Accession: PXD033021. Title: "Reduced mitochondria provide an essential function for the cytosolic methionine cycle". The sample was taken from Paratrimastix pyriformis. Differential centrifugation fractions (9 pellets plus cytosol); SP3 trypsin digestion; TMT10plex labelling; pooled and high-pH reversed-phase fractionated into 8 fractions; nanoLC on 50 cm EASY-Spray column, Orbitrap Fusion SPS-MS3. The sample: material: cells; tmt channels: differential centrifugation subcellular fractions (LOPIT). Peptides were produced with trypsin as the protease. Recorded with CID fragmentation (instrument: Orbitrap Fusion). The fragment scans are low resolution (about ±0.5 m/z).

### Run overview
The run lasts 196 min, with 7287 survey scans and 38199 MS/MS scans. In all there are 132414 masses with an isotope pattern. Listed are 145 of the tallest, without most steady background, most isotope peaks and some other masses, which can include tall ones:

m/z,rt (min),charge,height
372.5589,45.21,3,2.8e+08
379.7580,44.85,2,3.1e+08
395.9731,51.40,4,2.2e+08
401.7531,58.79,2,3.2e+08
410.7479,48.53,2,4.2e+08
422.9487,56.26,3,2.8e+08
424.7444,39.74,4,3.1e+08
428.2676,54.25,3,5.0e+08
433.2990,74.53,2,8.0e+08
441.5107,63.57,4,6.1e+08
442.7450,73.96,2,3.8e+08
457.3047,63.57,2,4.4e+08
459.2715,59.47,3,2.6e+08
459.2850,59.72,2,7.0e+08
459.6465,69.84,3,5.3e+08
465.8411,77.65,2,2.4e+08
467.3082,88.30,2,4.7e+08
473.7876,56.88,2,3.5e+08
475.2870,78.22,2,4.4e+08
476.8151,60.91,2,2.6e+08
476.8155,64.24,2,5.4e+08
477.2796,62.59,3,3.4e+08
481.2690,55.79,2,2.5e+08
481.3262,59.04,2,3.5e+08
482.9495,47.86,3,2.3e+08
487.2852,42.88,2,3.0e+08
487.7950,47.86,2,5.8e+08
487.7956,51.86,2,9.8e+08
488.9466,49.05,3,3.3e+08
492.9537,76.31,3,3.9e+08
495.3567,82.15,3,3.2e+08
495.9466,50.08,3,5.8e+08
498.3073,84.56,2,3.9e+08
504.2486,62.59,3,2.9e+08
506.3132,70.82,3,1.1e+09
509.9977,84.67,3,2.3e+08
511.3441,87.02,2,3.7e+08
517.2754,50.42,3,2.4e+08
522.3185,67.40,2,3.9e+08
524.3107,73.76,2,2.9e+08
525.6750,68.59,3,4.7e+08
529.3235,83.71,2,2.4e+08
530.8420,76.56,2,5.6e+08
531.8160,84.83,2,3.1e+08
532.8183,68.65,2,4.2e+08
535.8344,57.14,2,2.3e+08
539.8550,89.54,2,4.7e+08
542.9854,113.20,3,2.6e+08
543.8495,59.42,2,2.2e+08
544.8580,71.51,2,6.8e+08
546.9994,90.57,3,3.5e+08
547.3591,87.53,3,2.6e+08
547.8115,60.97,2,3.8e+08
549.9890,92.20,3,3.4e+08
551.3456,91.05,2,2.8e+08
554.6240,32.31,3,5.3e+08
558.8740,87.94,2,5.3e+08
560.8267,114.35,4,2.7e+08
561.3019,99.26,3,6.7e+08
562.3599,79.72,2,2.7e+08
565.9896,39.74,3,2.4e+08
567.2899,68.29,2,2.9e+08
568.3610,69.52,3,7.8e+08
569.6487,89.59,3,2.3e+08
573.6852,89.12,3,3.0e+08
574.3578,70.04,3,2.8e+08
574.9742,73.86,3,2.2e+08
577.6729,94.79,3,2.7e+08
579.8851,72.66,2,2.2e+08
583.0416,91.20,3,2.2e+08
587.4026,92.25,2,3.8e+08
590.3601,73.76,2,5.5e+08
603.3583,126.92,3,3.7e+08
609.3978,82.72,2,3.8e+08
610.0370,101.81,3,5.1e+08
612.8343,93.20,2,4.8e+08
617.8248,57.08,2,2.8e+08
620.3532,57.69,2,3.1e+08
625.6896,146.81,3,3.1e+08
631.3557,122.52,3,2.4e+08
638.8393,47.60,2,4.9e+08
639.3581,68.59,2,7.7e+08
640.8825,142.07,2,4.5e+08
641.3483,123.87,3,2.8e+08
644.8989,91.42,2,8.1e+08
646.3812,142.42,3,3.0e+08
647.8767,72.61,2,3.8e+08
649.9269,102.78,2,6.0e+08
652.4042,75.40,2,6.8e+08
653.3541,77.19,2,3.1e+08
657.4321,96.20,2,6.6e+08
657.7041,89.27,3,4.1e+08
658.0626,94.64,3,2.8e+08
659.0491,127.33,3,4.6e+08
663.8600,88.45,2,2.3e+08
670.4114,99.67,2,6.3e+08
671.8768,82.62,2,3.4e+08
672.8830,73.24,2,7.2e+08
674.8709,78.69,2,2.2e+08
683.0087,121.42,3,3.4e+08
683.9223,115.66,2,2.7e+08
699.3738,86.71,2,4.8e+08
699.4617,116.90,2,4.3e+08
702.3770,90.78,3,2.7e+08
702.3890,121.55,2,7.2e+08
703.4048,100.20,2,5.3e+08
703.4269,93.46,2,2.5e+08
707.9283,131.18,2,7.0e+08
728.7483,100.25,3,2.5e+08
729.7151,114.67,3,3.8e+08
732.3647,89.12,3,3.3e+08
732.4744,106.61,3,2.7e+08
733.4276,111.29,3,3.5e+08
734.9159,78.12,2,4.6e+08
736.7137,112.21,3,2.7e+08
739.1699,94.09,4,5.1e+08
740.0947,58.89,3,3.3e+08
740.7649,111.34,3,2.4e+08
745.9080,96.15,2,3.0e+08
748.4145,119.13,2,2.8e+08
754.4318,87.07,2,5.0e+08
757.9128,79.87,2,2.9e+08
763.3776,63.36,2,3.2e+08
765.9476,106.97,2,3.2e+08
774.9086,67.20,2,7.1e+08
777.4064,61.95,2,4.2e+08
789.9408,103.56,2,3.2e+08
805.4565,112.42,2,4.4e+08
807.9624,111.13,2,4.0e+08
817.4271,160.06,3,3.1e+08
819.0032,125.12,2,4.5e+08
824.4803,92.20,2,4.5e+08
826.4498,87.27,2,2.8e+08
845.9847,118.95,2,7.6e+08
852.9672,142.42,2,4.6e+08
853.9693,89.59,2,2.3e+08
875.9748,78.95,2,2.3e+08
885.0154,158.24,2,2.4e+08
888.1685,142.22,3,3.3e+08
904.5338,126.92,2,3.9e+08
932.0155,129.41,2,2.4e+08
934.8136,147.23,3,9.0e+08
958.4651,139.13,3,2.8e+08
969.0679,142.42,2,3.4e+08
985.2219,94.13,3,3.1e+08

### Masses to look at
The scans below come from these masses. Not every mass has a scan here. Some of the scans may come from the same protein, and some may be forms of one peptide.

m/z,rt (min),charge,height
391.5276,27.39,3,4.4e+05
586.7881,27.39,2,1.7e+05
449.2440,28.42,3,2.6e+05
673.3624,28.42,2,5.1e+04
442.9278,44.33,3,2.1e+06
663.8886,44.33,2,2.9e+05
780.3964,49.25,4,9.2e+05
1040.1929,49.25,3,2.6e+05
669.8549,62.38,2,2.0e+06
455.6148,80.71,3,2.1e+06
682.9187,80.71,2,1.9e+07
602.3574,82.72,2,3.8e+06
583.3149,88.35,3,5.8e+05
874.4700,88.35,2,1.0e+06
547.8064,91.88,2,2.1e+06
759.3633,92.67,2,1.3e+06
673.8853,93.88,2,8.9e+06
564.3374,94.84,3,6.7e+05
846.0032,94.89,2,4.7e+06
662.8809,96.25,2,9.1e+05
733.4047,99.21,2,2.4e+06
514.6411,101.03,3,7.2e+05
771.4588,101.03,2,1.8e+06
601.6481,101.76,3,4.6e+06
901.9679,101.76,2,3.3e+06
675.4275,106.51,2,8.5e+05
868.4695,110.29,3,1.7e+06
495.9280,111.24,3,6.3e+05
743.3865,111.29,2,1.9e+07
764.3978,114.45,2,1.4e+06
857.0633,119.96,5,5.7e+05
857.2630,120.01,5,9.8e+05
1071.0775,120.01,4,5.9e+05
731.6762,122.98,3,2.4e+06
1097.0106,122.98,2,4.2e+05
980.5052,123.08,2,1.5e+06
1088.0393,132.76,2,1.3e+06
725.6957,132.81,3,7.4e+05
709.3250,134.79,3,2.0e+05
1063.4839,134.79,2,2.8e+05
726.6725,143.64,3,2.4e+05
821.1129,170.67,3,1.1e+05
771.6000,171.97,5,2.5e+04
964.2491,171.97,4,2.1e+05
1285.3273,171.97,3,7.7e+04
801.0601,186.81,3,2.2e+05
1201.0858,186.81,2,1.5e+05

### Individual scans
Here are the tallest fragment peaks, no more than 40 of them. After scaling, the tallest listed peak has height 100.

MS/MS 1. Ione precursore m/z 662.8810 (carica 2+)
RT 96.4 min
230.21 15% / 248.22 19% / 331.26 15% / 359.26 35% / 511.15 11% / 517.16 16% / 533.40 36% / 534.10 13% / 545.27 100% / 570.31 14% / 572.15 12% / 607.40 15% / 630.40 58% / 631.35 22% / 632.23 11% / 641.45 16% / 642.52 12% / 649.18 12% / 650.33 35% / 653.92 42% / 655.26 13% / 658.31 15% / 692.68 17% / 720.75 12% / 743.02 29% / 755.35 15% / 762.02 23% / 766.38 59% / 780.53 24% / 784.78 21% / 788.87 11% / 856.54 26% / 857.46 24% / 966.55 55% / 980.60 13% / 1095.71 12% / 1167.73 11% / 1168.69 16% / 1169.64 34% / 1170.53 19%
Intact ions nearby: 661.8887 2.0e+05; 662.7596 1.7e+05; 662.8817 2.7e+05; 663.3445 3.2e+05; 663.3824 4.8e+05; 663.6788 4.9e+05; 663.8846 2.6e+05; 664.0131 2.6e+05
Identified fragments: a1 (331.26), b1 (359.26), a2 (517.16), b2 (545.27), y5 (570.31), a3 (630.40), y6-NH3 (650.33), parent-H2O(2+) (653.92), b3 (658.31), b4 (755.35), y7 (780.53), y8 (966.55), b6 (980.60)
Ranked matches: {"[+229.1629]-EWLPPQGLR": "low"}
Protein: DNA damage-binding protein 1 (PAPYR_6140, A0ABQ8UL21), if the peptide is right

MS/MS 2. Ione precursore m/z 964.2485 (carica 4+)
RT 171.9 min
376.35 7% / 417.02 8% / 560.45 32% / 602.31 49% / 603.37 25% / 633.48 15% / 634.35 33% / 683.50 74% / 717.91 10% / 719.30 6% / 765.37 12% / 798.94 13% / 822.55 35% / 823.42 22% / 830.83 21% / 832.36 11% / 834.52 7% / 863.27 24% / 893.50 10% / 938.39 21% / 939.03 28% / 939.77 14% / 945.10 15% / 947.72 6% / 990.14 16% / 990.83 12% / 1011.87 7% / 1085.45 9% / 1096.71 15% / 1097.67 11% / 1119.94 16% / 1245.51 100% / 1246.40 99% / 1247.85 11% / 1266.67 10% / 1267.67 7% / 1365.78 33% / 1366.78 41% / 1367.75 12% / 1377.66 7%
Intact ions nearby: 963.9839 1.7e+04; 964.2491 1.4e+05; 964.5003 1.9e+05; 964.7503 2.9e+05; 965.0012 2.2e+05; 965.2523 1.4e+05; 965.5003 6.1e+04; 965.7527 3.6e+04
Identified fragments: y1 (376.35), b5(2+) (417.02), b8(2+) (560.45), y3 (602.31), y3 iso1 (603.37), b10(2+) (683.50), b4 (719.30), y4 (765.37), y5 (822.55), y5 iso1 (823.42), b5 or b13(2+) (832.36), y6 (893.50), b15(2+) (938.39), b6 (947.72), y15(2+) (990.14), y17(2+) (1096.71), y20(2+) (1245.51), b9 (1266.67), b9 iso1 (1267.67), b10 (1365.78)
Ranked matches: {"[+229.1629]-TQM[+15.9949]LIDDGFVPSINVPSIYEVYAYAGYPEK[+229.1629]": "fairly high"}
Protein: Phospholipase B-like (PAPYR_2975, A0ABQ8UNI6)

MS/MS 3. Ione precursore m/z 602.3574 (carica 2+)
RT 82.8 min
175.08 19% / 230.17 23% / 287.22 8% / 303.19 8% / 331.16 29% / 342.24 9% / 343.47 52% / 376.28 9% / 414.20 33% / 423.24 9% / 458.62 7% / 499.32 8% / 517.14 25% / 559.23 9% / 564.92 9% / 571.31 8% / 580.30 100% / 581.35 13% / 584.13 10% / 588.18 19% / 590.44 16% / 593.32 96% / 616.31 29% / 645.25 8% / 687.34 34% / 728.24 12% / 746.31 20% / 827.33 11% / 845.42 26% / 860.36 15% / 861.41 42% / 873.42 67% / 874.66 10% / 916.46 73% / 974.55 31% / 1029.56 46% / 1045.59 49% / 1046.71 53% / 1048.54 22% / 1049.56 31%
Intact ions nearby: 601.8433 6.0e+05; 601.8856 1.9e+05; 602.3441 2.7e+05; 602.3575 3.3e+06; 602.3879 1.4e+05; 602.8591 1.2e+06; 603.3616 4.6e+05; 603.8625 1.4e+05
Identified fragments: y1 (175.08), a1 (303.19), b1 (331.16), y3-NH3 (342.24), b7(2+) (458.62), b2-H2O (499.32), b2 (517.14), y5 (559.23), b3 (588.18), parent-H2O(2+) (593.32), y6 (616.31), b4 (645.25), y7 (687.34), b5-H2O (728.24), b5 (746.31), b6-H2O (827.33), b6 (845.42), y8 (873.42), b7 (916.46), b8 (1029.56)
Ranked matches: {"[+229.1629]-TWAGTVAIR": "high"}
Protein: DUF4139 domain-containing protein (PAPYR_3063, A0ABQ8UQN0)

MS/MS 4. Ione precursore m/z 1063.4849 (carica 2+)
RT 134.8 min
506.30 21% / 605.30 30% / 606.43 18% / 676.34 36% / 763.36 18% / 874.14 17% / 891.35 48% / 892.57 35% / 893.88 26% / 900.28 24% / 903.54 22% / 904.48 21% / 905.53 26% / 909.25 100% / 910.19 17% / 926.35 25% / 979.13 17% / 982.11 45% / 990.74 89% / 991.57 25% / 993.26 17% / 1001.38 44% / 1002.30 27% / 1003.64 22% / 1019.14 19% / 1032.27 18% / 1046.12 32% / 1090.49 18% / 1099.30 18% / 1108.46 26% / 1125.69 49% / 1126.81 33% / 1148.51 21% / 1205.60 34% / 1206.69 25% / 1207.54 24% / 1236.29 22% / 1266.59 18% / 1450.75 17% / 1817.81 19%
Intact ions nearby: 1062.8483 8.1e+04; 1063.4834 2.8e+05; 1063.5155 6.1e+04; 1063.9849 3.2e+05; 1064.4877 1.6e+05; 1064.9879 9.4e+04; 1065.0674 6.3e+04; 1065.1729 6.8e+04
Identified fragments: b2 (506.30), b3 (605.30), b4 (676.34), b5 (763.36), b7 (891.35), y9 (1001.38), y9 iso1 (1002.30), b9 (1125.69), b9 iso1 (1126.81), y10 (1148.51), y14 (1450.75)
Ranked matches: {"[+229.1629]-LYVASGASFSDDDQMYGA": "fairly high"}
Protein: Phospholipase B-like (PAPYR_2975, A0ABQ8UNI6)

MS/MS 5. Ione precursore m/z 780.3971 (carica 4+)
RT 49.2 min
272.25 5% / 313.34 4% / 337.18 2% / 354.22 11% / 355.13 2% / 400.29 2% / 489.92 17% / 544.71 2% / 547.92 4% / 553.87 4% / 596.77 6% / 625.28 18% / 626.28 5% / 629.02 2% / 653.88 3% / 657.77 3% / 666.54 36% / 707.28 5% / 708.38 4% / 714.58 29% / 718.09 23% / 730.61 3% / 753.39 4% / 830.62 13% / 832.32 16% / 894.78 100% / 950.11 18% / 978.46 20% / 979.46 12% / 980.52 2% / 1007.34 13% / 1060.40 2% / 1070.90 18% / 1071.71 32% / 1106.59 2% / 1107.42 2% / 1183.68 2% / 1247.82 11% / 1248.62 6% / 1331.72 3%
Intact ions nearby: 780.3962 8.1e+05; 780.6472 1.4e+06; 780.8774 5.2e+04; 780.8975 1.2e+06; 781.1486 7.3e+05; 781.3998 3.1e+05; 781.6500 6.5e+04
Identified fragments: y2 (272.25), y5(2+) (313.34), y3 (400.29), y8(2+) (489.92), b7(2+) (547.92), y9(2+) (553.87), y5 (625.28), y5 iso1 (626.28), b9(2+) (653.88), y11(2+) (666.54), b10(2+) (718.09), y12(2+) (730.61), y6 (753.39), b12(2+) (830.62), b13(2+) (894.78), y8 (978.46), y8 iso1 (979.46), b15(2+) (1007.34), b16(2+) (1070.90), y9 (1106.59), b19(2+) (1247.82), y11 (1331.72)
Ranked matches: {"[+229.1629]-QPEQPERPDQPQQPQQPQQPQQPR": "high"}
Protein: DUF4139 domain-containing protein (PAPYR_3063, A0ABQ8UQN0)

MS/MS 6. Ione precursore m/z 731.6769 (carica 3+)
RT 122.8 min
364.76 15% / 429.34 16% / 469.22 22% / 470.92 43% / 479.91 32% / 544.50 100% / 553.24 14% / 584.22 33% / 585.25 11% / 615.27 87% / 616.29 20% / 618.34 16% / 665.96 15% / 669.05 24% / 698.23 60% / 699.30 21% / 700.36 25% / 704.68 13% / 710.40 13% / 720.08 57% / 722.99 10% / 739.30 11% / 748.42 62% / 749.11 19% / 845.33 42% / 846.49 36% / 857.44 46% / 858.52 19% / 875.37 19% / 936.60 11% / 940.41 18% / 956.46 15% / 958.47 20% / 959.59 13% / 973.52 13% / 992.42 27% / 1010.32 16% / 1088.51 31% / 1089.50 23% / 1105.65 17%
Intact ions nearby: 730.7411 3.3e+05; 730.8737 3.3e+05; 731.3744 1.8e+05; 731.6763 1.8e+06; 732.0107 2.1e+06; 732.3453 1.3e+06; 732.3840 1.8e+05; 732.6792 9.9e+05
Identified fragments: b6(2+) (429.34), y3 (469.22), b7(2+) (479.91), b8-H2O(2+) or y8(2+) (544.50), b8(2+) (553.24), y4 (584.22), y4 iso1 (585.25), b4 (615.27), b4 iso1 (616.29), y9(2+) (618.34), b10-H2O(2+) (665.96), y10(2+) (669.05), y5 (698.23), y5 iso1 (699.30), a5 (700.36), b5-H2O (710.40), b11-H2O(2+) (739.30), b11(2+) (748.42), y6 (845.33), b6 (857.44), b6 iso1 (858.52), b14(2+) (936.60), b7-H2O (940.41), y7-NH3 (956.46), b7 (958.47), b7 iso1 (959.59), y7 (973.52), y8 (1088.51), y8 iso1 (1089.50), b8 (1105.65)
Ranked matches: {"[+229.1629]-DQAAIETFDQFNDFM[+15.9949]R": "high"}
Protein: Phospholipase B-like (PAPYR_2975, A0ABQ8UNI6)

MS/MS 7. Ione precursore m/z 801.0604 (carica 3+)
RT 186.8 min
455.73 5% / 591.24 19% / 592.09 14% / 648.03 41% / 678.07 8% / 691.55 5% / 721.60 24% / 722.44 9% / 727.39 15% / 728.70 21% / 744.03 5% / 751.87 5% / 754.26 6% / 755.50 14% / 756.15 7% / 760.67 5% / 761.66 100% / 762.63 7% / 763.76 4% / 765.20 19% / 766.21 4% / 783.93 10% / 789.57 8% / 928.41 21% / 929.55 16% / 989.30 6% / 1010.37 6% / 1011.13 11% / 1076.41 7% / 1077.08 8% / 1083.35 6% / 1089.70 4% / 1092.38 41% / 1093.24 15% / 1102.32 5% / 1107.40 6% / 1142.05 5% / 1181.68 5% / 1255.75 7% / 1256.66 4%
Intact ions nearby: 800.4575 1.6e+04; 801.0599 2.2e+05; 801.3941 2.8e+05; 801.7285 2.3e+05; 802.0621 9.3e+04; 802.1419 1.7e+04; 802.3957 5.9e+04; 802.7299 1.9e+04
Identified fragments: b9(2+) (591.24), b10(2+) (648.03), b4 (678.07), b11(2+) (721.60), b5 or b12(2+) (765.20), b6 (928.41), b16(2+) (1010.37), b17(2+) (1092.38), y9 (1107.40), b9 (1181.68)
Ranked matches: {"[+229.1629]-MVFASYPGVLFSNDDFYVT": "fairly high"}
Protein: Phospholipase B-like (PAPYR_2975, A0ABQ8UNI6)

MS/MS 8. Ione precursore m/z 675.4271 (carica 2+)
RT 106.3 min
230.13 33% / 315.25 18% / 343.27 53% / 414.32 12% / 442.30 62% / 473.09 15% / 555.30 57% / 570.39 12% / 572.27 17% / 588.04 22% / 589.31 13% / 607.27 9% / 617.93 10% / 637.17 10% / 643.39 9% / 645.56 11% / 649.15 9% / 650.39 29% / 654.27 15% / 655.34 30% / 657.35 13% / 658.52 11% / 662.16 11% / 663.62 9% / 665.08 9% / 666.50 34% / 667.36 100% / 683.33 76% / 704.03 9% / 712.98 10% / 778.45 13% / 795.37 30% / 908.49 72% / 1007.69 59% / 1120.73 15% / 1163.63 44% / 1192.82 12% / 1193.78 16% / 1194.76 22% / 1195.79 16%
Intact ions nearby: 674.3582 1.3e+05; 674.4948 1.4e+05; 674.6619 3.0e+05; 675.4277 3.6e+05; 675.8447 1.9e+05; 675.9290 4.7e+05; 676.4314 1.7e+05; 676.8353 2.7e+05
Identified fragments: a1 (315.25), b1 (343.27), a2 (414.32), b2 (442.30), y4 (473.09), b3 (555.30), y5 (570.39), y6-NH3 (650.39), a4 (655.34), parent-H2O(2+) (666.50), y6 (667.36), b4 (683.33), y7-NH3 (778.45), y7 (795.37), y8 (908.49), y9 (1007.69)
Ranked matches: {"[+229.1629]-LVLQPPQLGR": "high"}
Protein: Eukaryotic translation initiation factor 2 subunit beta (PAPYR_1563, A0ABQ8URW9)

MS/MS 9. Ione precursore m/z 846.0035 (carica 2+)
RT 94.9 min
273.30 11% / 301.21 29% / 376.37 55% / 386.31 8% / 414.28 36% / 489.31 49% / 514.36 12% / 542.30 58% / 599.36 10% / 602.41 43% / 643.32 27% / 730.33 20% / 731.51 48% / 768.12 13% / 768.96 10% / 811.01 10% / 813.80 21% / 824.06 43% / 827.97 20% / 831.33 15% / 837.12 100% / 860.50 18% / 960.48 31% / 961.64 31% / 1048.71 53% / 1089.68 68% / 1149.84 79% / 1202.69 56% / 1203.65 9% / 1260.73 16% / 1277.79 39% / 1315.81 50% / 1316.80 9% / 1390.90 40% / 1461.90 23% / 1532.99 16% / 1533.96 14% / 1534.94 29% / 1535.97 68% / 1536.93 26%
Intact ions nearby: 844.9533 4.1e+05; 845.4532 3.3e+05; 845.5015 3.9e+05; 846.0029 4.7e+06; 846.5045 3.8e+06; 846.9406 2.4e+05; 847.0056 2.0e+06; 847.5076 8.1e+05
Identified fragments: a1 (273.30), b1 (301.21), y1 (376.37), a2 (386.31), b2 (414.28), y2 (489.31), a3 (514.36), b3 (542.30), y3 (602.41), b4 (643.32), b5 (730.33), y4 (731.51), b6 (831.33), parent-H2O(2+) (837.12), y5 (860.50), b7 (960.48), y6 (961.64), y7 (1048.71), b8 (1089.68), y8 (1149.84), b9 (1202.69), b9 iso1 (1203.65), y9-NH3 (1260.73), y9 (1277.79), b10 (1315.81), b10 iso1 (1316.80), y10 (1390.90)
Ranked matches: {"[+229.1629]-ALQTSTEEILK[+229.1629]": "high"}
Protein: DNA damage-binding protein 1 (PAPYR_6140, A0ABQ8UL21)

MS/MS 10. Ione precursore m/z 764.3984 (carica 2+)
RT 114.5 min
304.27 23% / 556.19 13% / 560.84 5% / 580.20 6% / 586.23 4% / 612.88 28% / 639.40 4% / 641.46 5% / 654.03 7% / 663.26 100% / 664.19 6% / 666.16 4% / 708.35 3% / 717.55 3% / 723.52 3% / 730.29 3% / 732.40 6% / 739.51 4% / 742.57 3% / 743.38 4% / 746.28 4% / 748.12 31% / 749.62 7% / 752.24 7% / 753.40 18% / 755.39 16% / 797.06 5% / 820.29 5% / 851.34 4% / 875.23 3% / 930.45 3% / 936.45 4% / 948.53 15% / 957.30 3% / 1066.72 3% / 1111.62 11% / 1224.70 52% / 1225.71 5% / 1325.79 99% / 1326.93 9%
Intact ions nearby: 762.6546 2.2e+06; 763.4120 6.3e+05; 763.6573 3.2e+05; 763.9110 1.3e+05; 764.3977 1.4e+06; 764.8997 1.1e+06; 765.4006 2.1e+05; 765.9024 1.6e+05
Identified fragments: y3 (304.27), y5 (580.20), b3 (586.23), y6 (708.35), b4-NH3 (732.40), b4 (749.62), parent-H2O(2+) (755.39), b6-H2O (930.45), b6 (948.53), b7 (1111.62), b8 (1224.70), b8 iso1 (1225.71), b9 (1325.79), b9 iso1 (1326.93)
Ranked matches: {"[+229.1629]-NELYAQYITPS": "high"}
Protein: Phospholipase B-like (PAPYR_2975, A0ABQ8UNI6)

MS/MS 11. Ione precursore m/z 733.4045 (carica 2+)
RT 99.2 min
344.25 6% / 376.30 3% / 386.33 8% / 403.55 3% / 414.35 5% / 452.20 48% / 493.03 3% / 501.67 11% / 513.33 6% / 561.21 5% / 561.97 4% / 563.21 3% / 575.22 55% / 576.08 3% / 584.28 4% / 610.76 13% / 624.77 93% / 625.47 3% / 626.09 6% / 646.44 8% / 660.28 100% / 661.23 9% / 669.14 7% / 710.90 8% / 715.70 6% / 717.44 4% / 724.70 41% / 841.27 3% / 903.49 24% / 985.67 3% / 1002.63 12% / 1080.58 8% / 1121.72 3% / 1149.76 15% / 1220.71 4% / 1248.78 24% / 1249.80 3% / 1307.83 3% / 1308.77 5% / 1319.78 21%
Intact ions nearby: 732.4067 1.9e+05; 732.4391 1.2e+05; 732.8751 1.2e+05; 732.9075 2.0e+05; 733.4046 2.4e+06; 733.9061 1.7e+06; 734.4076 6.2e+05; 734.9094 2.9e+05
Identified fragments: b1 (386.33), b6(2+) (452.20), b8(2+) (575.22), b9(2+) (624.77), b10(2+) (660.28), parent-H2O(2+) (724.70), b6 (903.49), b7-NH3 (985.67), b7 (1002.63), y10 (1080.58), a8 (1121.72), b8 (1149.76), a9 (1220.71), b9 (1248.78), b9 iso1 (1249.80), b10 (1319.78)
Ranked matches: {"[+229.1629]-RPGFTDVFVAQ": "high"}
Protein: Phospholipase B-like (PAPYR_2975, A0ABQ8UNI6)

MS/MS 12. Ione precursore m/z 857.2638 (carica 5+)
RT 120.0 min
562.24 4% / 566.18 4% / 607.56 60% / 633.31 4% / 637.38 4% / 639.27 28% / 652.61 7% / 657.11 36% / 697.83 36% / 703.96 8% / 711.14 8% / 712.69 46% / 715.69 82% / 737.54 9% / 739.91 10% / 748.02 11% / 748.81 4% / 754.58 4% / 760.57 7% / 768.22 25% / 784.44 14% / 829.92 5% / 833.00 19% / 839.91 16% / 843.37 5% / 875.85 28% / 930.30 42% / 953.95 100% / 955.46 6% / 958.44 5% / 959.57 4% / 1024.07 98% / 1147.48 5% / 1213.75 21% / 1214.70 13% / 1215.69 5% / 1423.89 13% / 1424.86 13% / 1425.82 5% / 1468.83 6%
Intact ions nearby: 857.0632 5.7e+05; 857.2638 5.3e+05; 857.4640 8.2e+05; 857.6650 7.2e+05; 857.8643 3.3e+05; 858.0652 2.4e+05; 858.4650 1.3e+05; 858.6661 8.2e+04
Identified fragments: y3 (562.24), y10(2+) (607.56), y4 (633.31), y12(2+) (712.69), b2 (715.69), y13(2+) (748.02), b19(3+) (833.00), b21(3+) (875.85), b22(3+) (930.30), b23(3+) (953.95), b13(2+) (955.46), y7 (958.44), y10 (1213.75), y10 iso1 (1214.70), y12 (1423.89), y12 iso1 (1424.86), a9 (1468.83)
Ranked matches: {"[+229.1629]-K[+229.1629]QTMPAFHPELVAAETSAQGAYAPIPSADPIAADK[+229.1629] picked at isotope +1": "fairly high"}
Protein: Phospholipase B-like (PAPYR_2975, A0ABQ8UNI6)

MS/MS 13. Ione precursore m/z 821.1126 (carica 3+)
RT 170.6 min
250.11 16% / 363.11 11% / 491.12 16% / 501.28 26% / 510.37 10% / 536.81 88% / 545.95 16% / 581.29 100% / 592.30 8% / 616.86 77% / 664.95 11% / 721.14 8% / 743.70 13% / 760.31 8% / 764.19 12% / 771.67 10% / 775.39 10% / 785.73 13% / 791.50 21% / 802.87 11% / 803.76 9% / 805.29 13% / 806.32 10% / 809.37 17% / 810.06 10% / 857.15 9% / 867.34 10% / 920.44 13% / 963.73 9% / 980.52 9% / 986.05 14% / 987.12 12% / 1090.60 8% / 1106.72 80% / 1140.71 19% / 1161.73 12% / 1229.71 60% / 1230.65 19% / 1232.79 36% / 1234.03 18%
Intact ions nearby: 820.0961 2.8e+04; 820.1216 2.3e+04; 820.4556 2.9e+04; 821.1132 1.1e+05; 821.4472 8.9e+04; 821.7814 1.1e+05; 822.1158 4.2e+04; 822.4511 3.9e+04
Identified fragments: y2 (250.11), y3 (363.11), y4 (491.12), b7(2+) or b3-NH3 (510.37), b8(2+) (545.95), b9(2+) (581.29), y5 (592.30), b10(2+) (616.86), b5 or b14-H2O(2+) (805.29), b17(2+) (986.05), b8 (1090.60), b19(2+) (1106.72), b9 (1161.73), y11 (1229.71), y11 iso1 (1230.65), b10 (1232.79)
Ranked matches: {"[+229.1629]-VVVYDLTAAAPGQLELTQLC[+57.0215]A": "fairly high"}
Protein: DNA damage-binding protein 1 (PAPYR_6140, A0ABQ8UL21)

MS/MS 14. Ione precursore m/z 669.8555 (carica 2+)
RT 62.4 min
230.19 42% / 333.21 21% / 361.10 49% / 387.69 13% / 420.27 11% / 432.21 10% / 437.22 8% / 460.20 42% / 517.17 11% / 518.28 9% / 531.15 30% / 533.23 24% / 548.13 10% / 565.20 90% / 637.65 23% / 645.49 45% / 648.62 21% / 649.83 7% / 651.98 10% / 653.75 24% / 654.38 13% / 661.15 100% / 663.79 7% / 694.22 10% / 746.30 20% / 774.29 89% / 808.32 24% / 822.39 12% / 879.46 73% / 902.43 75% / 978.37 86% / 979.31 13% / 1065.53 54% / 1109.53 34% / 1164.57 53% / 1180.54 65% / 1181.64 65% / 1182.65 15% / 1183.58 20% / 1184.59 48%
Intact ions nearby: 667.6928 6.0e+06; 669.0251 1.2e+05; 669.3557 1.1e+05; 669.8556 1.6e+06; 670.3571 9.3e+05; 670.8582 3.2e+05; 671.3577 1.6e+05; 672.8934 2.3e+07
Identified fragments: a1 (333.21), b1 (361.10), a2 (432.21), y3 (437.22), b2 (460.20), b3 (531.15), y4-NH3 (548.13), y4 (565.20), parent-H2O(2+) (661.15), y5 (694.22), a5 (746.30), b5 (774.29), y6 (808.32), y7 (879.46), b6 (902.43), y8 (978.37), y8 iso1 (979.31), b7 (1065.53), b8 (1164.57)
Ranked matches: {"[+229.1629]-MVANEQYVR": "high"}
Protein: Phospholipase B-like (PAPYR_2975, A0ABQ8UNI6)

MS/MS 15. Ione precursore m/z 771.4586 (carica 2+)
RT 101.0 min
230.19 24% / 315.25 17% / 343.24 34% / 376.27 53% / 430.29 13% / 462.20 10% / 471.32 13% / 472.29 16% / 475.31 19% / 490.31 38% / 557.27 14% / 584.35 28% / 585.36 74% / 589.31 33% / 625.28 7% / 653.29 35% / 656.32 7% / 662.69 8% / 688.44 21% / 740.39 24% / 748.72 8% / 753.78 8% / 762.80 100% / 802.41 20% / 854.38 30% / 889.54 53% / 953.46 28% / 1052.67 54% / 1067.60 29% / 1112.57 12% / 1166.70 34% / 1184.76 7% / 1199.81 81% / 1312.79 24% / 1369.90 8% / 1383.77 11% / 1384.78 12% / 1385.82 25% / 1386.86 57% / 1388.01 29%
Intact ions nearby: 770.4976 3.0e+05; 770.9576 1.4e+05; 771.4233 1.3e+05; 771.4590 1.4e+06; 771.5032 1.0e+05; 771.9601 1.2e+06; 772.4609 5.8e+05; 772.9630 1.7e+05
Identified fragments: a1 (315.25), b1 (343.24), y1 (376.27), a2 (462.20), b2-H2O (472.29), y2 (475.31), b2 (490.31), y3 (589.31), a3 (625.28), b3 (653.29), y4 (688.44), b4 (740.39), parent-H2O(2+) (762.80), y5 (802.41), b5 (854.38), y6 (889.54), b6 (953.46), y7 (1052.67), b7 (1067.60), b8 (1166.70), y8 (1199.81)
Ranked matches: {"[+229.1629]-LFYSNVNVK[+229.1629]": "high"}
Protein: DNA damage-binding protein 1 (PAPYR_6140, A0ABQ8UL21)

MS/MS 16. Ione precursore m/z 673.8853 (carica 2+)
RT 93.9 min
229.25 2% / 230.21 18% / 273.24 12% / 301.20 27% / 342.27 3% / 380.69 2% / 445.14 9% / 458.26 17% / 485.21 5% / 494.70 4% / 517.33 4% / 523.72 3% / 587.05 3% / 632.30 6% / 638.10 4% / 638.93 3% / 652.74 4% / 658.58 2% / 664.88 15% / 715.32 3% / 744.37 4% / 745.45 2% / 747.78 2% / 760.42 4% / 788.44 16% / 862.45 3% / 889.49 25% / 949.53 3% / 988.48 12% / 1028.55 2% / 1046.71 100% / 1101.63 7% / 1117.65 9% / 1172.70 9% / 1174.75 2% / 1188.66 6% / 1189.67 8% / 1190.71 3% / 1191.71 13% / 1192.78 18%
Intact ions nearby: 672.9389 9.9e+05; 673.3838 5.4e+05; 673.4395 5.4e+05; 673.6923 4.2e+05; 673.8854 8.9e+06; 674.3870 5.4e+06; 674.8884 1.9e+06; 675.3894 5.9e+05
Identified fragments: y2-NH3 (229.25), a1 (273.24), b1 (301.20), y3-NH3 (342.27), y4 (458.26), b3 (485.21), y9(2+) (523.72), b4 (632.30), parent-H2O(2+) (664.88), y6 (715.32), b5 (760.42), y7 (862.45), b6 (889.49), y8 (949.53), b7 (988.48), y9-H2O (1028.55), y9 (1046.71), b8 (1101.63), b9 (1172.70)
Ranked matches: {"[+229.1629]-APSFQEVLAR": "high"}
Protein: Uncharacterized protein (PAPYR_2668, A0ABQ8UU16)

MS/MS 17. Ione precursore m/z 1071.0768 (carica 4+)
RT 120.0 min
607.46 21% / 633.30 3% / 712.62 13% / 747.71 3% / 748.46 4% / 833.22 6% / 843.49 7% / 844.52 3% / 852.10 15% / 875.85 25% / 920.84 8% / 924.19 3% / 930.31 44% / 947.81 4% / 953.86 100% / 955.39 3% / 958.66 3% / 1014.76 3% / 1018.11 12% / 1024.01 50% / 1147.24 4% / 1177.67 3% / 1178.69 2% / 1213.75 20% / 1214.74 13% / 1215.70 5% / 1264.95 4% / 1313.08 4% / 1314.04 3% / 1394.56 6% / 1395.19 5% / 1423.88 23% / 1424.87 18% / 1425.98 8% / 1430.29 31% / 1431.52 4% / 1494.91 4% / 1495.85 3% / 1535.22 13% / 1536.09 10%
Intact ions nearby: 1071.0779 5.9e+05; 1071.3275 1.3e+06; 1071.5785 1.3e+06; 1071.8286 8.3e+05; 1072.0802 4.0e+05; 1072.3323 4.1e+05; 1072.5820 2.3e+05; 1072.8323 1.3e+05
Identified fragments: y10(2+) (607.46), y4 (633.30), y12(2+) (712.62), y6 (843.49), y6 iso1 (844.52), b20(3+) (852.10), b21(3+) (875.85), b22(3+) (930.31), b23(3+) (953.86), b13(2+) (955.39), y7 (958.66), b25(3+) (1024.01), y10 (1213.75), y10 iso1 (1214.74), b21(2+) (1313.08), b22(2+) (1394.56), y12 (1423.88), y12 iso1 (1424.87), y13 (1494.91), y13 iso1 (1495.85), b25(2+) (1535.22)
Ranked matches: {"[+229.1629]-K[+229.1629]QTMPAFHPELVAAETSAQGAYAPIPSADPIAADK[+229.1629]": "fairly high"}
Protein: Phospholipase B-like (PAPYR_2975, A0ABQ8UNI6)

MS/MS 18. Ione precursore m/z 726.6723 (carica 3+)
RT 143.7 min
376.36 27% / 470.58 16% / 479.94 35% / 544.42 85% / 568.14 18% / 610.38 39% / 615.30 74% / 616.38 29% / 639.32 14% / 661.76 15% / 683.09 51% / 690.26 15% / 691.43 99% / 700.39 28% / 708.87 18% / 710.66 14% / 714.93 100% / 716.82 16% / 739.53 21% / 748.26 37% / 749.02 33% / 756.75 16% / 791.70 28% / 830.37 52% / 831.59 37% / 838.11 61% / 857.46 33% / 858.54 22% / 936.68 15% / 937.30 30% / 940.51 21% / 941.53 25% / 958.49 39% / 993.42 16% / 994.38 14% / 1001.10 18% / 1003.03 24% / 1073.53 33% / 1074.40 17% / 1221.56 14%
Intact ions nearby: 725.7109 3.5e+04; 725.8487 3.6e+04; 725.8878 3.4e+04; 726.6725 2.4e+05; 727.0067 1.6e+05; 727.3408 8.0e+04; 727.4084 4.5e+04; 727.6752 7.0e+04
Compared with scan 6, the neutral mass is about 15.01 Da lighter. Recurring here: scan 6's b4, b6 and b11(2+). Moved by the same mass, divided by the ion's charge: scan 6's y5 to 683.09, y6 to 830.37, y8 to 1073.53, y10(2+) to 661.76.
Identified fragments: y7(2+) or b7(2+) (479.94), b3 or b8-H2O(2+) (544.42), y4 (568.14), b4 (615.30), b4 iso1 (616.38), y10(2+) (661.76), y5 (683.09), a5 (700.39), y11-H2O(2+) (716.82), b11-H2O(2+) (739.53), b11(2+) (748.26), y6 (830.37), b6 (857.46), b6 iso1 (858.54), b14(2+) (937.30), b7-H2O or y7-H2O (940.51), b7-NH3 or y7-NH3 (941.53), y7 or b7 (958.49), b15-H2O(2+) (993.42), y8 (1073.53), y8 iso1 (1074.40)
Ranked matches: {"[+229.1629]-DQAAIETFDQFN[+0.9840]DFMR": "high"}
Protein: Phospholipase B-like (PAPYR_2975, A0ABQ8UNI6)

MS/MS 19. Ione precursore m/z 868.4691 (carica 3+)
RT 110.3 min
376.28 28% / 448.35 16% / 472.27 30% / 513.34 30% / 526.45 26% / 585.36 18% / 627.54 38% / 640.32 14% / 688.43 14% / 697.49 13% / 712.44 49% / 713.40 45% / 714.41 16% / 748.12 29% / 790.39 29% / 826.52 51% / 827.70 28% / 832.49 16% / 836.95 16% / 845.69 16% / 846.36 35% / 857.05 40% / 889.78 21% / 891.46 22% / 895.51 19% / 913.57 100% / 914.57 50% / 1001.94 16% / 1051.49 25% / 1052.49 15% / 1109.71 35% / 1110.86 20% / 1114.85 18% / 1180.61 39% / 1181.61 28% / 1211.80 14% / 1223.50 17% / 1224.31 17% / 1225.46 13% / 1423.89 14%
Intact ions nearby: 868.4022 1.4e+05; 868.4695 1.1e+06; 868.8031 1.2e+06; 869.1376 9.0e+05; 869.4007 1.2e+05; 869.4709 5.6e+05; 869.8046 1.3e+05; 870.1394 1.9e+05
Identified fragments: y1 (376.28), b2 (472.27), y2 (513.34), y6(2+) (526.45), b3 (585.36), y3 (627.54), y8(2+) (640.32), y9-H2O(2+) (688.43), y9(2+) (697.49), b11(2+) (712.44), y10(2+) (748.12), y4 (790.39), b5 (826.52), b5 iso1 (827.70), y12-H2O(2+) (836.95), y12(2+) (846.36), b13(2+) (857.05), y13(2+) (889.78), y5 (891.46), b6-H2O (895.51), b6 (913.57), b6 iso1 (914.57), y6 (1051.49), y6 iso1 (1052.49), b8 (1109.71), b8 iso1 (1110.86), b17(2+) (1114.85), y7 (1180.61), y7 iso1 (1181.61), b11 (1423.89)
Ranked matches: {"[+229.1629]-LEIQLSPVTNVEC[+57.0215]TYNHK[+229.1629]": "high"}
Protein: DUF4139 domain-containing protein (PAPYR_3063, A0ABQ8UQN0)

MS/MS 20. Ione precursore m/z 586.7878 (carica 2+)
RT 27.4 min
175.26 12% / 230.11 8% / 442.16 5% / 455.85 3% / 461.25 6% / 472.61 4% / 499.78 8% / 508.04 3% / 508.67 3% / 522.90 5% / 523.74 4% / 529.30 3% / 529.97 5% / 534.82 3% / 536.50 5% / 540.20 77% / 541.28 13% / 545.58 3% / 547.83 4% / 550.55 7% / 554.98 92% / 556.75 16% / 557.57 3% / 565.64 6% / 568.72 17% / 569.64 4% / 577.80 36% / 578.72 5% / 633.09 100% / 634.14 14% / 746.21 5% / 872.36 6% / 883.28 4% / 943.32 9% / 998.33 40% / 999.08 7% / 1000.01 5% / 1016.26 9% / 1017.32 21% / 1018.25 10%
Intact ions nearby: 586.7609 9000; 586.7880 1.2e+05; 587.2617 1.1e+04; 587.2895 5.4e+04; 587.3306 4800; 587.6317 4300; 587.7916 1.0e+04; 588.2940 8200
Identified fragments: y1 (175.26), b2 (461.25), b7(2+) (499.78), y4 (540.20), y4 iso1 (541.28), parent-H2O(2+) (577.80), b4 (633.09), b4 iso1 (634.14), b5 (746.21), y7 (872.36), b6 (883.28), b7 (998.33)
Ranked matches: {"[+229.1629]-AC[+57.0215]GDIHDR": "high"}
Protein: DNA damage-binding protein 1 (PAPYR_6140, A0ABQ8UL21)

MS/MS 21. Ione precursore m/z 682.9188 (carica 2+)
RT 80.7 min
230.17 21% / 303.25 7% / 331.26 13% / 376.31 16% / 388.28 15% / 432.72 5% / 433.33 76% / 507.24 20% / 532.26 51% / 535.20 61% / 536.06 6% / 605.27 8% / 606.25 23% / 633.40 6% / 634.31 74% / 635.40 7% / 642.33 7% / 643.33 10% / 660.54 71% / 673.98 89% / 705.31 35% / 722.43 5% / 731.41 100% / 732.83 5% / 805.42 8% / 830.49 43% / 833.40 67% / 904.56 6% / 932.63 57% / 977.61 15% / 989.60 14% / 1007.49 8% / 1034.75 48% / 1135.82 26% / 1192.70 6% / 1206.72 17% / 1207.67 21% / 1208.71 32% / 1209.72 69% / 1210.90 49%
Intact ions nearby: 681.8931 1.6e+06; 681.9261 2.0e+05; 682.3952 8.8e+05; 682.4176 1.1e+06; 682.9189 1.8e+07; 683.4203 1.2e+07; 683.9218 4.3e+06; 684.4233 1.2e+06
Identified fragments: a1 (303.25), b1 (331.26), y1 (376.31), b2 (388.28), y2 (433.33), a3 (507.24), y3 (532.26), b3 (535.20), b3 iso1 (536.06), a4 (606.25), b4 (634.31), b4 iso1 (635.40), y4-H2O (642.33), y4-NH3 (643.33), y4 (660.54), parent-H2O(2+) (673.98), b5 (705.31), y5 (731.41), a6 (805.42), y6 (830.49), b6 (833.40), a7 (904.56), b7 (932.63), y7 (977.61), b8 (989.60), y8 (1034.75)
Ranked matches: {"[+229.1629]-TGFVAQVGK[+229.1629]": "high"}
Protein: Eukaryotic translation initiation factor 2 subunit beta (PAPYR_1563, A0ABQ8URW9)

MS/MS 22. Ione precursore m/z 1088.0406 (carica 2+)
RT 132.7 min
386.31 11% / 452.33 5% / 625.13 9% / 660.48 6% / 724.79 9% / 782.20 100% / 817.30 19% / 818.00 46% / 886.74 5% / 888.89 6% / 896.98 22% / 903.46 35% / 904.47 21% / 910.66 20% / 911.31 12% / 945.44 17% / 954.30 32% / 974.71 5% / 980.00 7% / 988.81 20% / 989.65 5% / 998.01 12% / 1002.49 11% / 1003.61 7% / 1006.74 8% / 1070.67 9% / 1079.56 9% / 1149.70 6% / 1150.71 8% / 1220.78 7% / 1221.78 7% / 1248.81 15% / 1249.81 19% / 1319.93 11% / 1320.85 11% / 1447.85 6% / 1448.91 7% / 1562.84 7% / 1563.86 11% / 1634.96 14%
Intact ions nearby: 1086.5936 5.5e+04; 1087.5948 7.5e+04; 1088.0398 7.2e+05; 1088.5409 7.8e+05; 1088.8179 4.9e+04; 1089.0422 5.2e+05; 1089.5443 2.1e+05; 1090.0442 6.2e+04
Compared with scan 11, the neutral mass is about 709.27 Da heavier. Recurring here: that scan's b1, b6, b7, b8, b9, b9(2+), b10 and b10(2+).
Identified fragments: b1 (386.31), b9(2+) (625.13), b10(2+) (660.48), b11(2+) (724.79), b12(2+) (782.20), b6 (903.46), b6 iso1 (904.47), b14(2+) (910.66), b15(2+) (954.30), a7 (974.71), b7 (1002.49), b7 iso1 (1003.61), b8 (1149.70), a9 (1220.78), b9 (1248.81), b10 (1319.93), b10 iso1 (1320.85), b11 (1447.85), b12 (1562.84)
Ranked matches: {"[+229.1629]-RPGFTDVFVAQDAWSSY": "high"}
Protein: Phospholipase B-like (PAPYR_2975, A0ABQ8UNI6)

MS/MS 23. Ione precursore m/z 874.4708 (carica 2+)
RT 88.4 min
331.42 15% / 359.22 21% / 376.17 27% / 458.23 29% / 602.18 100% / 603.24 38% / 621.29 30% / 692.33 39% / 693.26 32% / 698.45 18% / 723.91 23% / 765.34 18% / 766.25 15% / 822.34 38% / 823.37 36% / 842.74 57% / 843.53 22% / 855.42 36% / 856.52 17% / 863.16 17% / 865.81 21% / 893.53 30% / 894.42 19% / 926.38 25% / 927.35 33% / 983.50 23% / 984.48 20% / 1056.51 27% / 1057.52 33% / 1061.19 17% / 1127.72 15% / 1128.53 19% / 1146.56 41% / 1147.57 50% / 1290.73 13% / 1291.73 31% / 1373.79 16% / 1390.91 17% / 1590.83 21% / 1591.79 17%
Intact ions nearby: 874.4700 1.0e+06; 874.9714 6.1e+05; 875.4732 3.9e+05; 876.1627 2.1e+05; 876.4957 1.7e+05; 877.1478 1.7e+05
Against scan 2, this peptide measures about 2106.04 Da lighter. Recurring here: scan 2's y1, y3, y4, y5 and y6.
Identified fragments: b1 (359.22), y1 (376.17), b2 (458.23), y3 (602.18), y3 iso1 (603.24), b3 (621.29), b4 (692.33), y4 (765.34), y5 (822.34), b5 (855.42), b5 iso1 (856.52), y6 (893.53), y6 iso1 (894.42), b6 (926.38), b7 (983.50), y7 (1056.51), y8 (1127.72), b8-H2O (1128.53), b8 (1146.56), y9 (1290.73)
Ranked matches: {"[+229.1629]-EVYAYAGYPEK[+229.1629]": "high"}
Protein: Phospholipase B-like (PAPYR_2975, A0ABQ8UNI6)

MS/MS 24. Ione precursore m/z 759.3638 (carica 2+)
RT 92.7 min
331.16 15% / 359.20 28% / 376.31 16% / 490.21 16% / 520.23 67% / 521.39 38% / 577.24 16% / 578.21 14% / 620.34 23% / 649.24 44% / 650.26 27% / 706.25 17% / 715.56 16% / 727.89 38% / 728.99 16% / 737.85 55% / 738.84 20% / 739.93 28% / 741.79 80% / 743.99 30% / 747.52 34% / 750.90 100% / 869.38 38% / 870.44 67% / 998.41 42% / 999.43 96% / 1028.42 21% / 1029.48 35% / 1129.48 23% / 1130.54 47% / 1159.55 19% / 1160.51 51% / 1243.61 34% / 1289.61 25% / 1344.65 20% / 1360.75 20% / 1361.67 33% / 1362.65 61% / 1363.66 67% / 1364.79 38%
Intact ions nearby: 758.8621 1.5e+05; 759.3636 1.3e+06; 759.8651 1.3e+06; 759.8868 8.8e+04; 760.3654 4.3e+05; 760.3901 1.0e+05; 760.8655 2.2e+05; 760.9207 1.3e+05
Identified fragments: a1 (331.16), b1 (359.20), b2 (490.21), y4 (520.23), b3 (577.24), y5 (649.24), b5 (869.38), b6 (998.41), y8 (1028.42), b7 (1129.48), y9 (1159.55)
Ranked matches: {"[+229.1629]-EMSYEEMLTR": "high"}
Protein: Eukaryotic translation initiation factor 2 subunit beta (PAPYR_1563, A0ABQ8URW9)

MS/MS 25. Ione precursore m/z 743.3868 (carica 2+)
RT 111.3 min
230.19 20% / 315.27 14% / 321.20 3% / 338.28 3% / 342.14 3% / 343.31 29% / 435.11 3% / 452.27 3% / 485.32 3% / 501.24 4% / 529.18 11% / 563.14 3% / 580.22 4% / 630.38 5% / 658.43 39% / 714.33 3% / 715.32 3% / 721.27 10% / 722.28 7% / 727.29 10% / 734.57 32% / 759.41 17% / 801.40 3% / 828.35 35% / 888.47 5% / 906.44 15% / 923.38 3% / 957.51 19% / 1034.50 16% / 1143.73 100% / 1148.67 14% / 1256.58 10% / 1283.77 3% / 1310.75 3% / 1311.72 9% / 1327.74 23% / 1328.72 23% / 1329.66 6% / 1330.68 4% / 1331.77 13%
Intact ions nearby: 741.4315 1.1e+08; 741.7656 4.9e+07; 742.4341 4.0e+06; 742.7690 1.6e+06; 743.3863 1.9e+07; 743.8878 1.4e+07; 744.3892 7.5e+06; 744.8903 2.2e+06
Identified fragments: a1 (315.27), y2-NH3 (321.20), y2 (338.28), b1 (343.31), y3-NH3 (435.11), y3 (452.27), a2 (501.24), b2 (529.18), y4 (580.22), a3 (630.38), b3 (658.43), y5 (727.29), parent-H2O(2+) (734.57), b4 (759.41), y6 (828.35), b5-H2O (888.47), b5 (906.44), y7 (957.51), b6 (1034.50), y8 (1143.73), b7 (1148.67), a8 (1283.77), b8 (1311.72)
Ranked matches: {"[+229.1629]-IWETFQNYR": "high"}
Protein: Phospholipase B-like (PAPYR_2975, A0ABQ8UNI6)

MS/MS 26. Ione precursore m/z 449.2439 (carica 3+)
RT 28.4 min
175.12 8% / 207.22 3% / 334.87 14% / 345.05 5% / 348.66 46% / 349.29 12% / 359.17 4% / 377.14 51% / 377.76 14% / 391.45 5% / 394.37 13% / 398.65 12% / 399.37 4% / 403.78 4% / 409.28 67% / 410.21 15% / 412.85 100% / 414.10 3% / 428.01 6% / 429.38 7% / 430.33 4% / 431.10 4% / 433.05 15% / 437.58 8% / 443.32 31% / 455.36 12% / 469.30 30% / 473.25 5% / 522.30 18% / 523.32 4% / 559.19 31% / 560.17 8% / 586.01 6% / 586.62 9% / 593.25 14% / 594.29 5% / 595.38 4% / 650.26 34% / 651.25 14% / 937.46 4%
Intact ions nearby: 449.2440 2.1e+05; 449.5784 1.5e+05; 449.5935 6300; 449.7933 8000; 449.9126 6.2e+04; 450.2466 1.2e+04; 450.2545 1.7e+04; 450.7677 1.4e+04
Identified fragments: y1 (175.12), b4(2+) (348.66), b1 (359.17), b5(2+) (377.14), y7(2+) (394.37), b6-H2O(2+) (403.78), y3 (409.28), y3 iso1 (410.21), b6(2+) (412.85), parent-H2O(3+) (443.32), b7(2+) (469.30), y4 (522.30), y4 iso1 (523.32), b3 (559.19), b3 iso1 (560.17), b9(2+) (586.62), y5 (593.25), y5 iso1 (594.29), y6 (650.26), y6 iso1 (651.25), b7 (937.46)
Ranked matches: {"[+229.1629]-EAEHGAIPHR": "high"}
Protein: Phospholipase B-like (PAPYR_2975, A0ABQ8UNI6)

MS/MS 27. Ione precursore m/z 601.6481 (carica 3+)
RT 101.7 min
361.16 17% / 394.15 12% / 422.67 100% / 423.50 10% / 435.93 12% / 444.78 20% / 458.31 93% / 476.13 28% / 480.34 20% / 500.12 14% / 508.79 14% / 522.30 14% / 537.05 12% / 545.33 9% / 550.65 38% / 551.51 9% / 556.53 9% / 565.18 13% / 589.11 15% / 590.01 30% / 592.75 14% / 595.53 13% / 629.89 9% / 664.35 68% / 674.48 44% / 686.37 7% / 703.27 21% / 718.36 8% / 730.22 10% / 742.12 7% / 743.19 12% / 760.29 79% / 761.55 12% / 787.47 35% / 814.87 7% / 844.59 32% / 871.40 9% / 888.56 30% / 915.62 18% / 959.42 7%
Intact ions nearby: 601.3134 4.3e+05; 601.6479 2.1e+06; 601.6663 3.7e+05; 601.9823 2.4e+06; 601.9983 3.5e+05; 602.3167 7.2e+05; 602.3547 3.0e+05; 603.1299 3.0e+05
Identified fragments: y3 or b1 (361.16), y8(2+) (444.78), b7(2+) (458.31), y4 (476.13), y9(2+) (480.34), y10(2+) (508.79), b8(2+) (522.30), b3 (545.33), b9(2+) (550.65), y11(2+) (565.18), y5 (589.11), y12(2+) (629.89), b11(2+) (664.35), b4 (674.48), y6-NH3 (686.37), y6 (703.27), y7 (760.29), b5 (787.47), b14(2+) (814.87), b6 (844.59), y8 (888.56), b7 (915.62), y9 (959.42)
Ranked matches: {"[+229.1629]-MLAELGAQGNLDGER": "high"}
Protein: Eukaryotic translation initiation factor 2 subunit beta (PAPYR_1563, A0ABQ8URW9)

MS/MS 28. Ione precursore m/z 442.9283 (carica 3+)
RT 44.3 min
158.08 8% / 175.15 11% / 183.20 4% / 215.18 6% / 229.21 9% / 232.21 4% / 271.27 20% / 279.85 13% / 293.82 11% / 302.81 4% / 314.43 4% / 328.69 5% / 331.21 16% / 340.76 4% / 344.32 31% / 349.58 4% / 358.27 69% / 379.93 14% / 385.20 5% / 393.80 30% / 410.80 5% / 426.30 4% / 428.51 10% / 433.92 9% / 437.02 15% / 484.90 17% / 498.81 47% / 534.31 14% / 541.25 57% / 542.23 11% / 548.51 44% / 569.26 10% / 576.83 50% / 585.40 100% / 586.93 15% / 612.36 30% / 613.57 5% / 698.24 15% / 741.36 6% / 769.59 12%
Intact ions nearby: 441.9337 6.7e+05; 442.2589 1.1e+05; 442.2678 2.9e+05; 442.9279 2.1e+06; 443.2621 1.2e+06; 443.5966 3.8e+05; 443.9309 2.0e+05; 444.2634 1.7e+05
Identified fragments: y1-NH3 (158.08), y1 (175.15), y2-NH3 (215.18), b2(2+) (229.21), y2 (232.21), y5(2+) (271.27), b3(2+) (293.82), y3 (331.21), b4(2+) (358.27), b5(2+) (393.80), y4-H2O (426.30), parent-H2O(3+) (437.02), b7(2+) (498.81), y5 (541.25), y5 iso1 (542.23), b8(2+) (548.51), b3-NH3 (569.26), b9(2+) (576.83), y6 (612.36), y7 (741.36)
Ranked matches: {"[+229.1629]-AREEAPLVGR": "high"}
Protein: DUF4139 domain-containing protein (PAPYR_3063, A0ABQ8UQN0)

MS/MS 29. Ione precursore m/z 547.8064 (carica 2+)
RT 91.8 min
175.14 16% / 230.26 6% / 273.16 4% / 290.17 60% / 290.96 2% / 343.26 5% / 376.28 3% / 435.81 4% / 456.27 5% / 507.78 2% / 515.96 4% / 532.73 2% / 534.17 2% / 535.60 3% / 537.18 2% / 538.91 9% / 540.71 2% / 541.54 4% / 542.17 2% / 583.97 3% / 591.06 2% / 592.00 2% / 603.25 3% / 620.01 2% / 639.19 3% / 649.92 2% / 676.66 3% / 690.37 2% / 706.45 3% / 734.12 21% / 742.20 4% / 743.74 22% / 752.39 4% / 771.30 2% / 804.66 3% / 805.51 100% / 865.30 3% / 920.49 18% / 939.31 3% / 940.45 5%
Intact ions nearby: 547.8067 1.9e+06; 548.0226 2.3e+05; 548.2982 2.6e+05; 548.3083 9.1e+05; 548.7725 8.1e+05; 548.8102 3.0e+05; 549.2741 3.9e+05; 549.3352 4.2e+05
Identified fragments: y1 (175.14), y2-NH3 (273.16), y2 (290.17), b1 (343.26), b2 (456.27), parent-H2O(2+) (538.91), y5 (639.19), b4 (690.37), y6 (752.39), b5 (805.51), b6 (920.49)
Ranked matches: {"[+229.1629]-LLFSDDR": "high"}
Protein: Uncharacterized protein (PAPYR_2668, A0ABQ8UU16)

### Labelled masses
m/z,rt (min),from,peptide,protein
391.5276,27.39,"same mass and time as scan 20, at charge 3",[+229.1629]-AC[+57.0215]GDIHDR,DNA damage-binding protein 1 (A0ABQ8UL21)
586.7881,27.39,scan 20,[+229.1629]-AC[+57.0215]GDIHDR,DNA damage-binding protein 1 (A0ABQ8UL21)
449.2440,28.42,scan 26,[+229.1629]-EAEHGAIPHR,Phospholipase B-like (A0ABQ8UNI6)
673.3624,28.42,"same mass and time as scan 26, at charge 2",[+229.1629]-EAEHGAIPHR,Phospholipase B-like (A0ABQ8UNI6)
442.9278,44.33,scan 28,[+229.1629]-AREEAPLVGR,DUF4139 domain-containing protein (A0ABQ8UQN0)
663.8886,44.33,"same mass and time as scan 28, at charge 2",[+229.1629]-AREEAPLVGR,DUF4139 domain-containing protein (A0ABQ8UQN0)
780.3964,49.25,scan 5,[+229.1629]-QPEQPERPDQPQQPQQPQQPQQPR,DUF4139 domain-containing protein (A0ABQ8UQN0)
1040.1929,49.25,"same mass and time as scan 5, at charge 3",[+229.1629]-QPEQPERPDQPQQPQQPQQPQQPR,DUF4139 domain-containing protein (A0ABQ8UQN0)
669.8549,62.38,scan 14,[+229.1629]-MVANEQYVR,Phospholipase B-like (A0ABQ8UNI6)
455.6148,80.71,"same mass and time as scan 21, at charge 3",[+229.1629]-TGFVAQVGK[+229.1629],Eukaryotic translation initiation factor 2 subunit beta (A0ABQ8URW9)
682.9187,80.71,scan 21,[+229.1629]-TGFVAQVGK[+229.1629],Eukaryotic translation initiation factor 2 subunit beta (A0ABQ8URW9)
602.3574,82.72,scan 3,[+229.1629]-TWAGTVAIR,DUF4139 domain-containing protein (A0ABQ8UQN0)
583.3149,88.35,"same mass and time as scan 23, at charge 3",[+229.1629]-EVYAYAGYPEK[+229.1629],Phospholipase B-like (A0ABQ8UNI6)
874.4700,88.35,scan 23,[+229.1629]-EVYAYAGYPEK[+229.1629],Phospholipase B-like (A0ABQ8UNI6)
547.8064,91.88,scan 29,[+229.1629]-LLFSDDR,Uncharacterized protein (A0ABQ8UU16)
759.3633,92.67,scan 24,[+229.1629]-EMSYEEMLTR,Eukaryotic translation initiation factor 2 subunit beta (A0ABQ8URW9)
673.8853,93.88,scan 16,[+229.1629]-APSFQEVLAR,Uncharacterized protein (A0ABQ8UU16)
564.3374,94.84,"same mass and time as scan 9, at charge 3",[+229.1629]-ALQTSTEEILK[+229.1629],DNA damage-binding protein 1 (A0ABQ8UL21)
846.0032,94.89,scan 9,[+229.1629]-ALQTSTEEILK[+229.1629],DNA damage-binding protein 1 (A0ABQ8UL21)
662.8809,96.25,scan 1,[+229.1629]-EWLPPQGLR (uncertain),"DNA damage-binding protein 1 (A0ABQ8UL21), if the peptide is right"
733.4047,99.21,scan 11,[+229.1629]-RPGFTDVFVAQ,Phospholipase B-like (A0ABQ8UNI6)
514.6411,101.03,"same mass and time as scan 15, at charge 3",[+229.1629]-LFYSNVNVK[+229.1629],DNA damage-binding protein 1 (A0ABQ8UL21)
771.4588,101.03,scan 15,[+229.1629]-LFYSNVNVK[+229.1629],DNA damage-binding protein 1 (A0ABQ8UL21)
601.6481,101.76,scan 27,[+229.1629]-MLAELGAQGNLDGER,Eukaryotic translation initiation factor 2 subunit beta (A0ABQ8URW9)
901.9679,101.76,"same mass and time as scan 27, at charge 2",[+229.1629]-MLAELGAQGNLDGER,Eukaryotic translation initiation factor 2 subunit beta (A0ABQ8URW9)
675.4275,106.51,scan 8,[+229.1629]-LVLQPPQLGR,Eukaryotic translation initiation factor 2 subunit beta (A0ABQ8URW9)
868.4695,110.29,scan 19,[+229.1629]-LEIQLSPVTNVEC[+57.0215]TYNHK[+229.1629],DUF4139 domain-containing protein (A0ABQ8UQN0)
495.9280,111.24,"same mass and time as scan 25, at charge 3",[+229.1629]-IWETFQNYR,Phospholipase B-like (A0ABQ8UNI6)
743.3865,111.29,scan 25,[+229.1629]-IWETFQNYR,Phospholipase B-like (A0ABQ8UNI6)
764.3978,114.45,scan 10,[+229.1629]-NELYAQYITPS,Phospholipase B-like (A0ABQ8UNI6)
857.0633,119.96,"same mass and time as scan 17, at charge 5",[+229.1629]-K[+229.1629]QTMPAFHPELVAAETSAQGAYAPIPSADPIAADK[+229.1629],Phospholipase B-like (A0ABQ8UNI6)
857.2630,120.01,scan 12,[+229.1629]-K[+229.1629]QTMPAFHPELVAAETSAQGAYAPIPSADPIAADK[+229.1629] picked at isotope +1,Phospholipase B-like (A0ABQ8UNI6)
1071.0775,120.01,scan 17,[+229.1629]-K[+229.1629]QTMPAFHPELVAAETSAQGAYAPIPSADPIAADK[+229.1629],Phospholipase B-like (A0ABQ8UNI6)
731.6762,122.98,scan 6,[+229.1629]-DQAAIETFDQFNDFM[+15.9949]R,Phospholipase B-like (A0ABQ8UNI6)
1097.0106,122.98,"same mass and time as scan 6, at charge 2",[+229.1629]-DQAAIETFDQFNDFM[+15.9949]R,Phospholipase B-like (A0ABQ8UNI6)
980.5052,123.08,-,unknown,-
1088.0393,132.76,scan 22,[+229.1629]-RPGFTDVFVAQDAWSSY,Phospholipase B-like (A0ABQ8UNI6)
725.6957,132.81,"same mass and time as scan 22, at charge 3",[+229.1629]-RPGFTDVFVAQDAWSSY,Phospholipase B-like (A0ABQ8UNI6)
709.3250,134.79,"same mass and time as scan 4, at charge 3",[+229.1629]-LYVASGASFSDDDQMYGA,Phospholipase B-like (A0ABQ8UNI6)
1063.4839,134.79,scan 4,[+229.1629]-LYVASGASFSDDDQMYGA,Phospholipase B-like (A0ABQ8UNI6)
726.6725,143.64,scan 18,[+229.1629]-DQAAIETFDQFN[+0.9840]DFMR,Phospholipase B-like (A0ABQ8UNI6)
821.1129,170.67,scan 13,[+229.1629]-VVVYDLTAAAPGQLELTQLC[+57.0215]A,DNA damage-binding protein 1 (A0ABQ8UL21)
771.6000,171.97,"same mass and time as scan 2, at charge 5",[+229.1629]-TQM[+15.9949]LIDDGFVPSINVPSIYEVYAYAGYPEK[+229.1629],Phospholipase B-like (A0ABQ8UNI6)
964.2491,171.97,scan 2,[+229.1629]-TQM[+15.9949]LIDDGFVPSINVPSIYEVYAYAGYPEK[+229.1629],Phospholipase B-like (A0ABQ8UNI6)
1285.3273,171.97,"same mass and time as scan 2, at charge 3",[+229.1629]-TQM[+15.9949]LIDDGFVPSINVPSIYEVYAYAGYPEK[+229.1629],Phospholipase B-like (A0ABQ8UNI6)
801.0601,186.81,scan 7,[+229.1629]-MVFASYPGVLFSNDDFYVT,Phospholipase B-like (A0ABQ8UNI6)
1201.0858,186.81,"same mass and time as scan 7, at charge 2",[+229.1629]-MVFASYPGVLFSNDDFYVT,Phospholipase B-like (A0ABQ8UNI6)

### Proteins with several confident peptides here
- Scans 2, 4, 6, 7, 10, 11, 12, 14, 17, 18, 22, 23, 25 and 26: 12 peptides of Phospholipase B-like (PAPYR_2975, A0ABQ8UNI6). These scans cover residues 59-76, 88-96, 119-127, 224-240, 264-282, 298-308, 380-409, 431-446, 522-531 and 585-619 of its 619 residues.
- Scans 3, 5, 19 and 28: 4 peptides of DUF4139 domain-containing protein (PAPYR_3063, A0ABQ8UQN0). These scans cover residues 145-168, 503-520, 529-537 and 552-561 of its 623 residues.
- Scans 8, 21, 24 and 27: 4 peptides of Eukaryotic translation initiation factor 2 subunit beta (PAPYR_1563, A0ABQ8URW9). These scans cover residues 68-77, 95-104, 132-146 and 209-217 of its 224 residues.
- Scans 9, 13, 15 and 20: 4 peptides of DNA damage-binding protein 1 (PAPYR_6140, A0ABQ8UL21). These scans cover residues 101-108, 715-723, 933-953 and 1156-1166 of its 1175 residues. Scan 1 may belong here too.
- Scans 16 and 29: 2 peptides of Uncharacterized protein (PAPYR_2668, A0ABQ8UU16). These scans cover residues 106-115 and 255-261 of its 359 residues.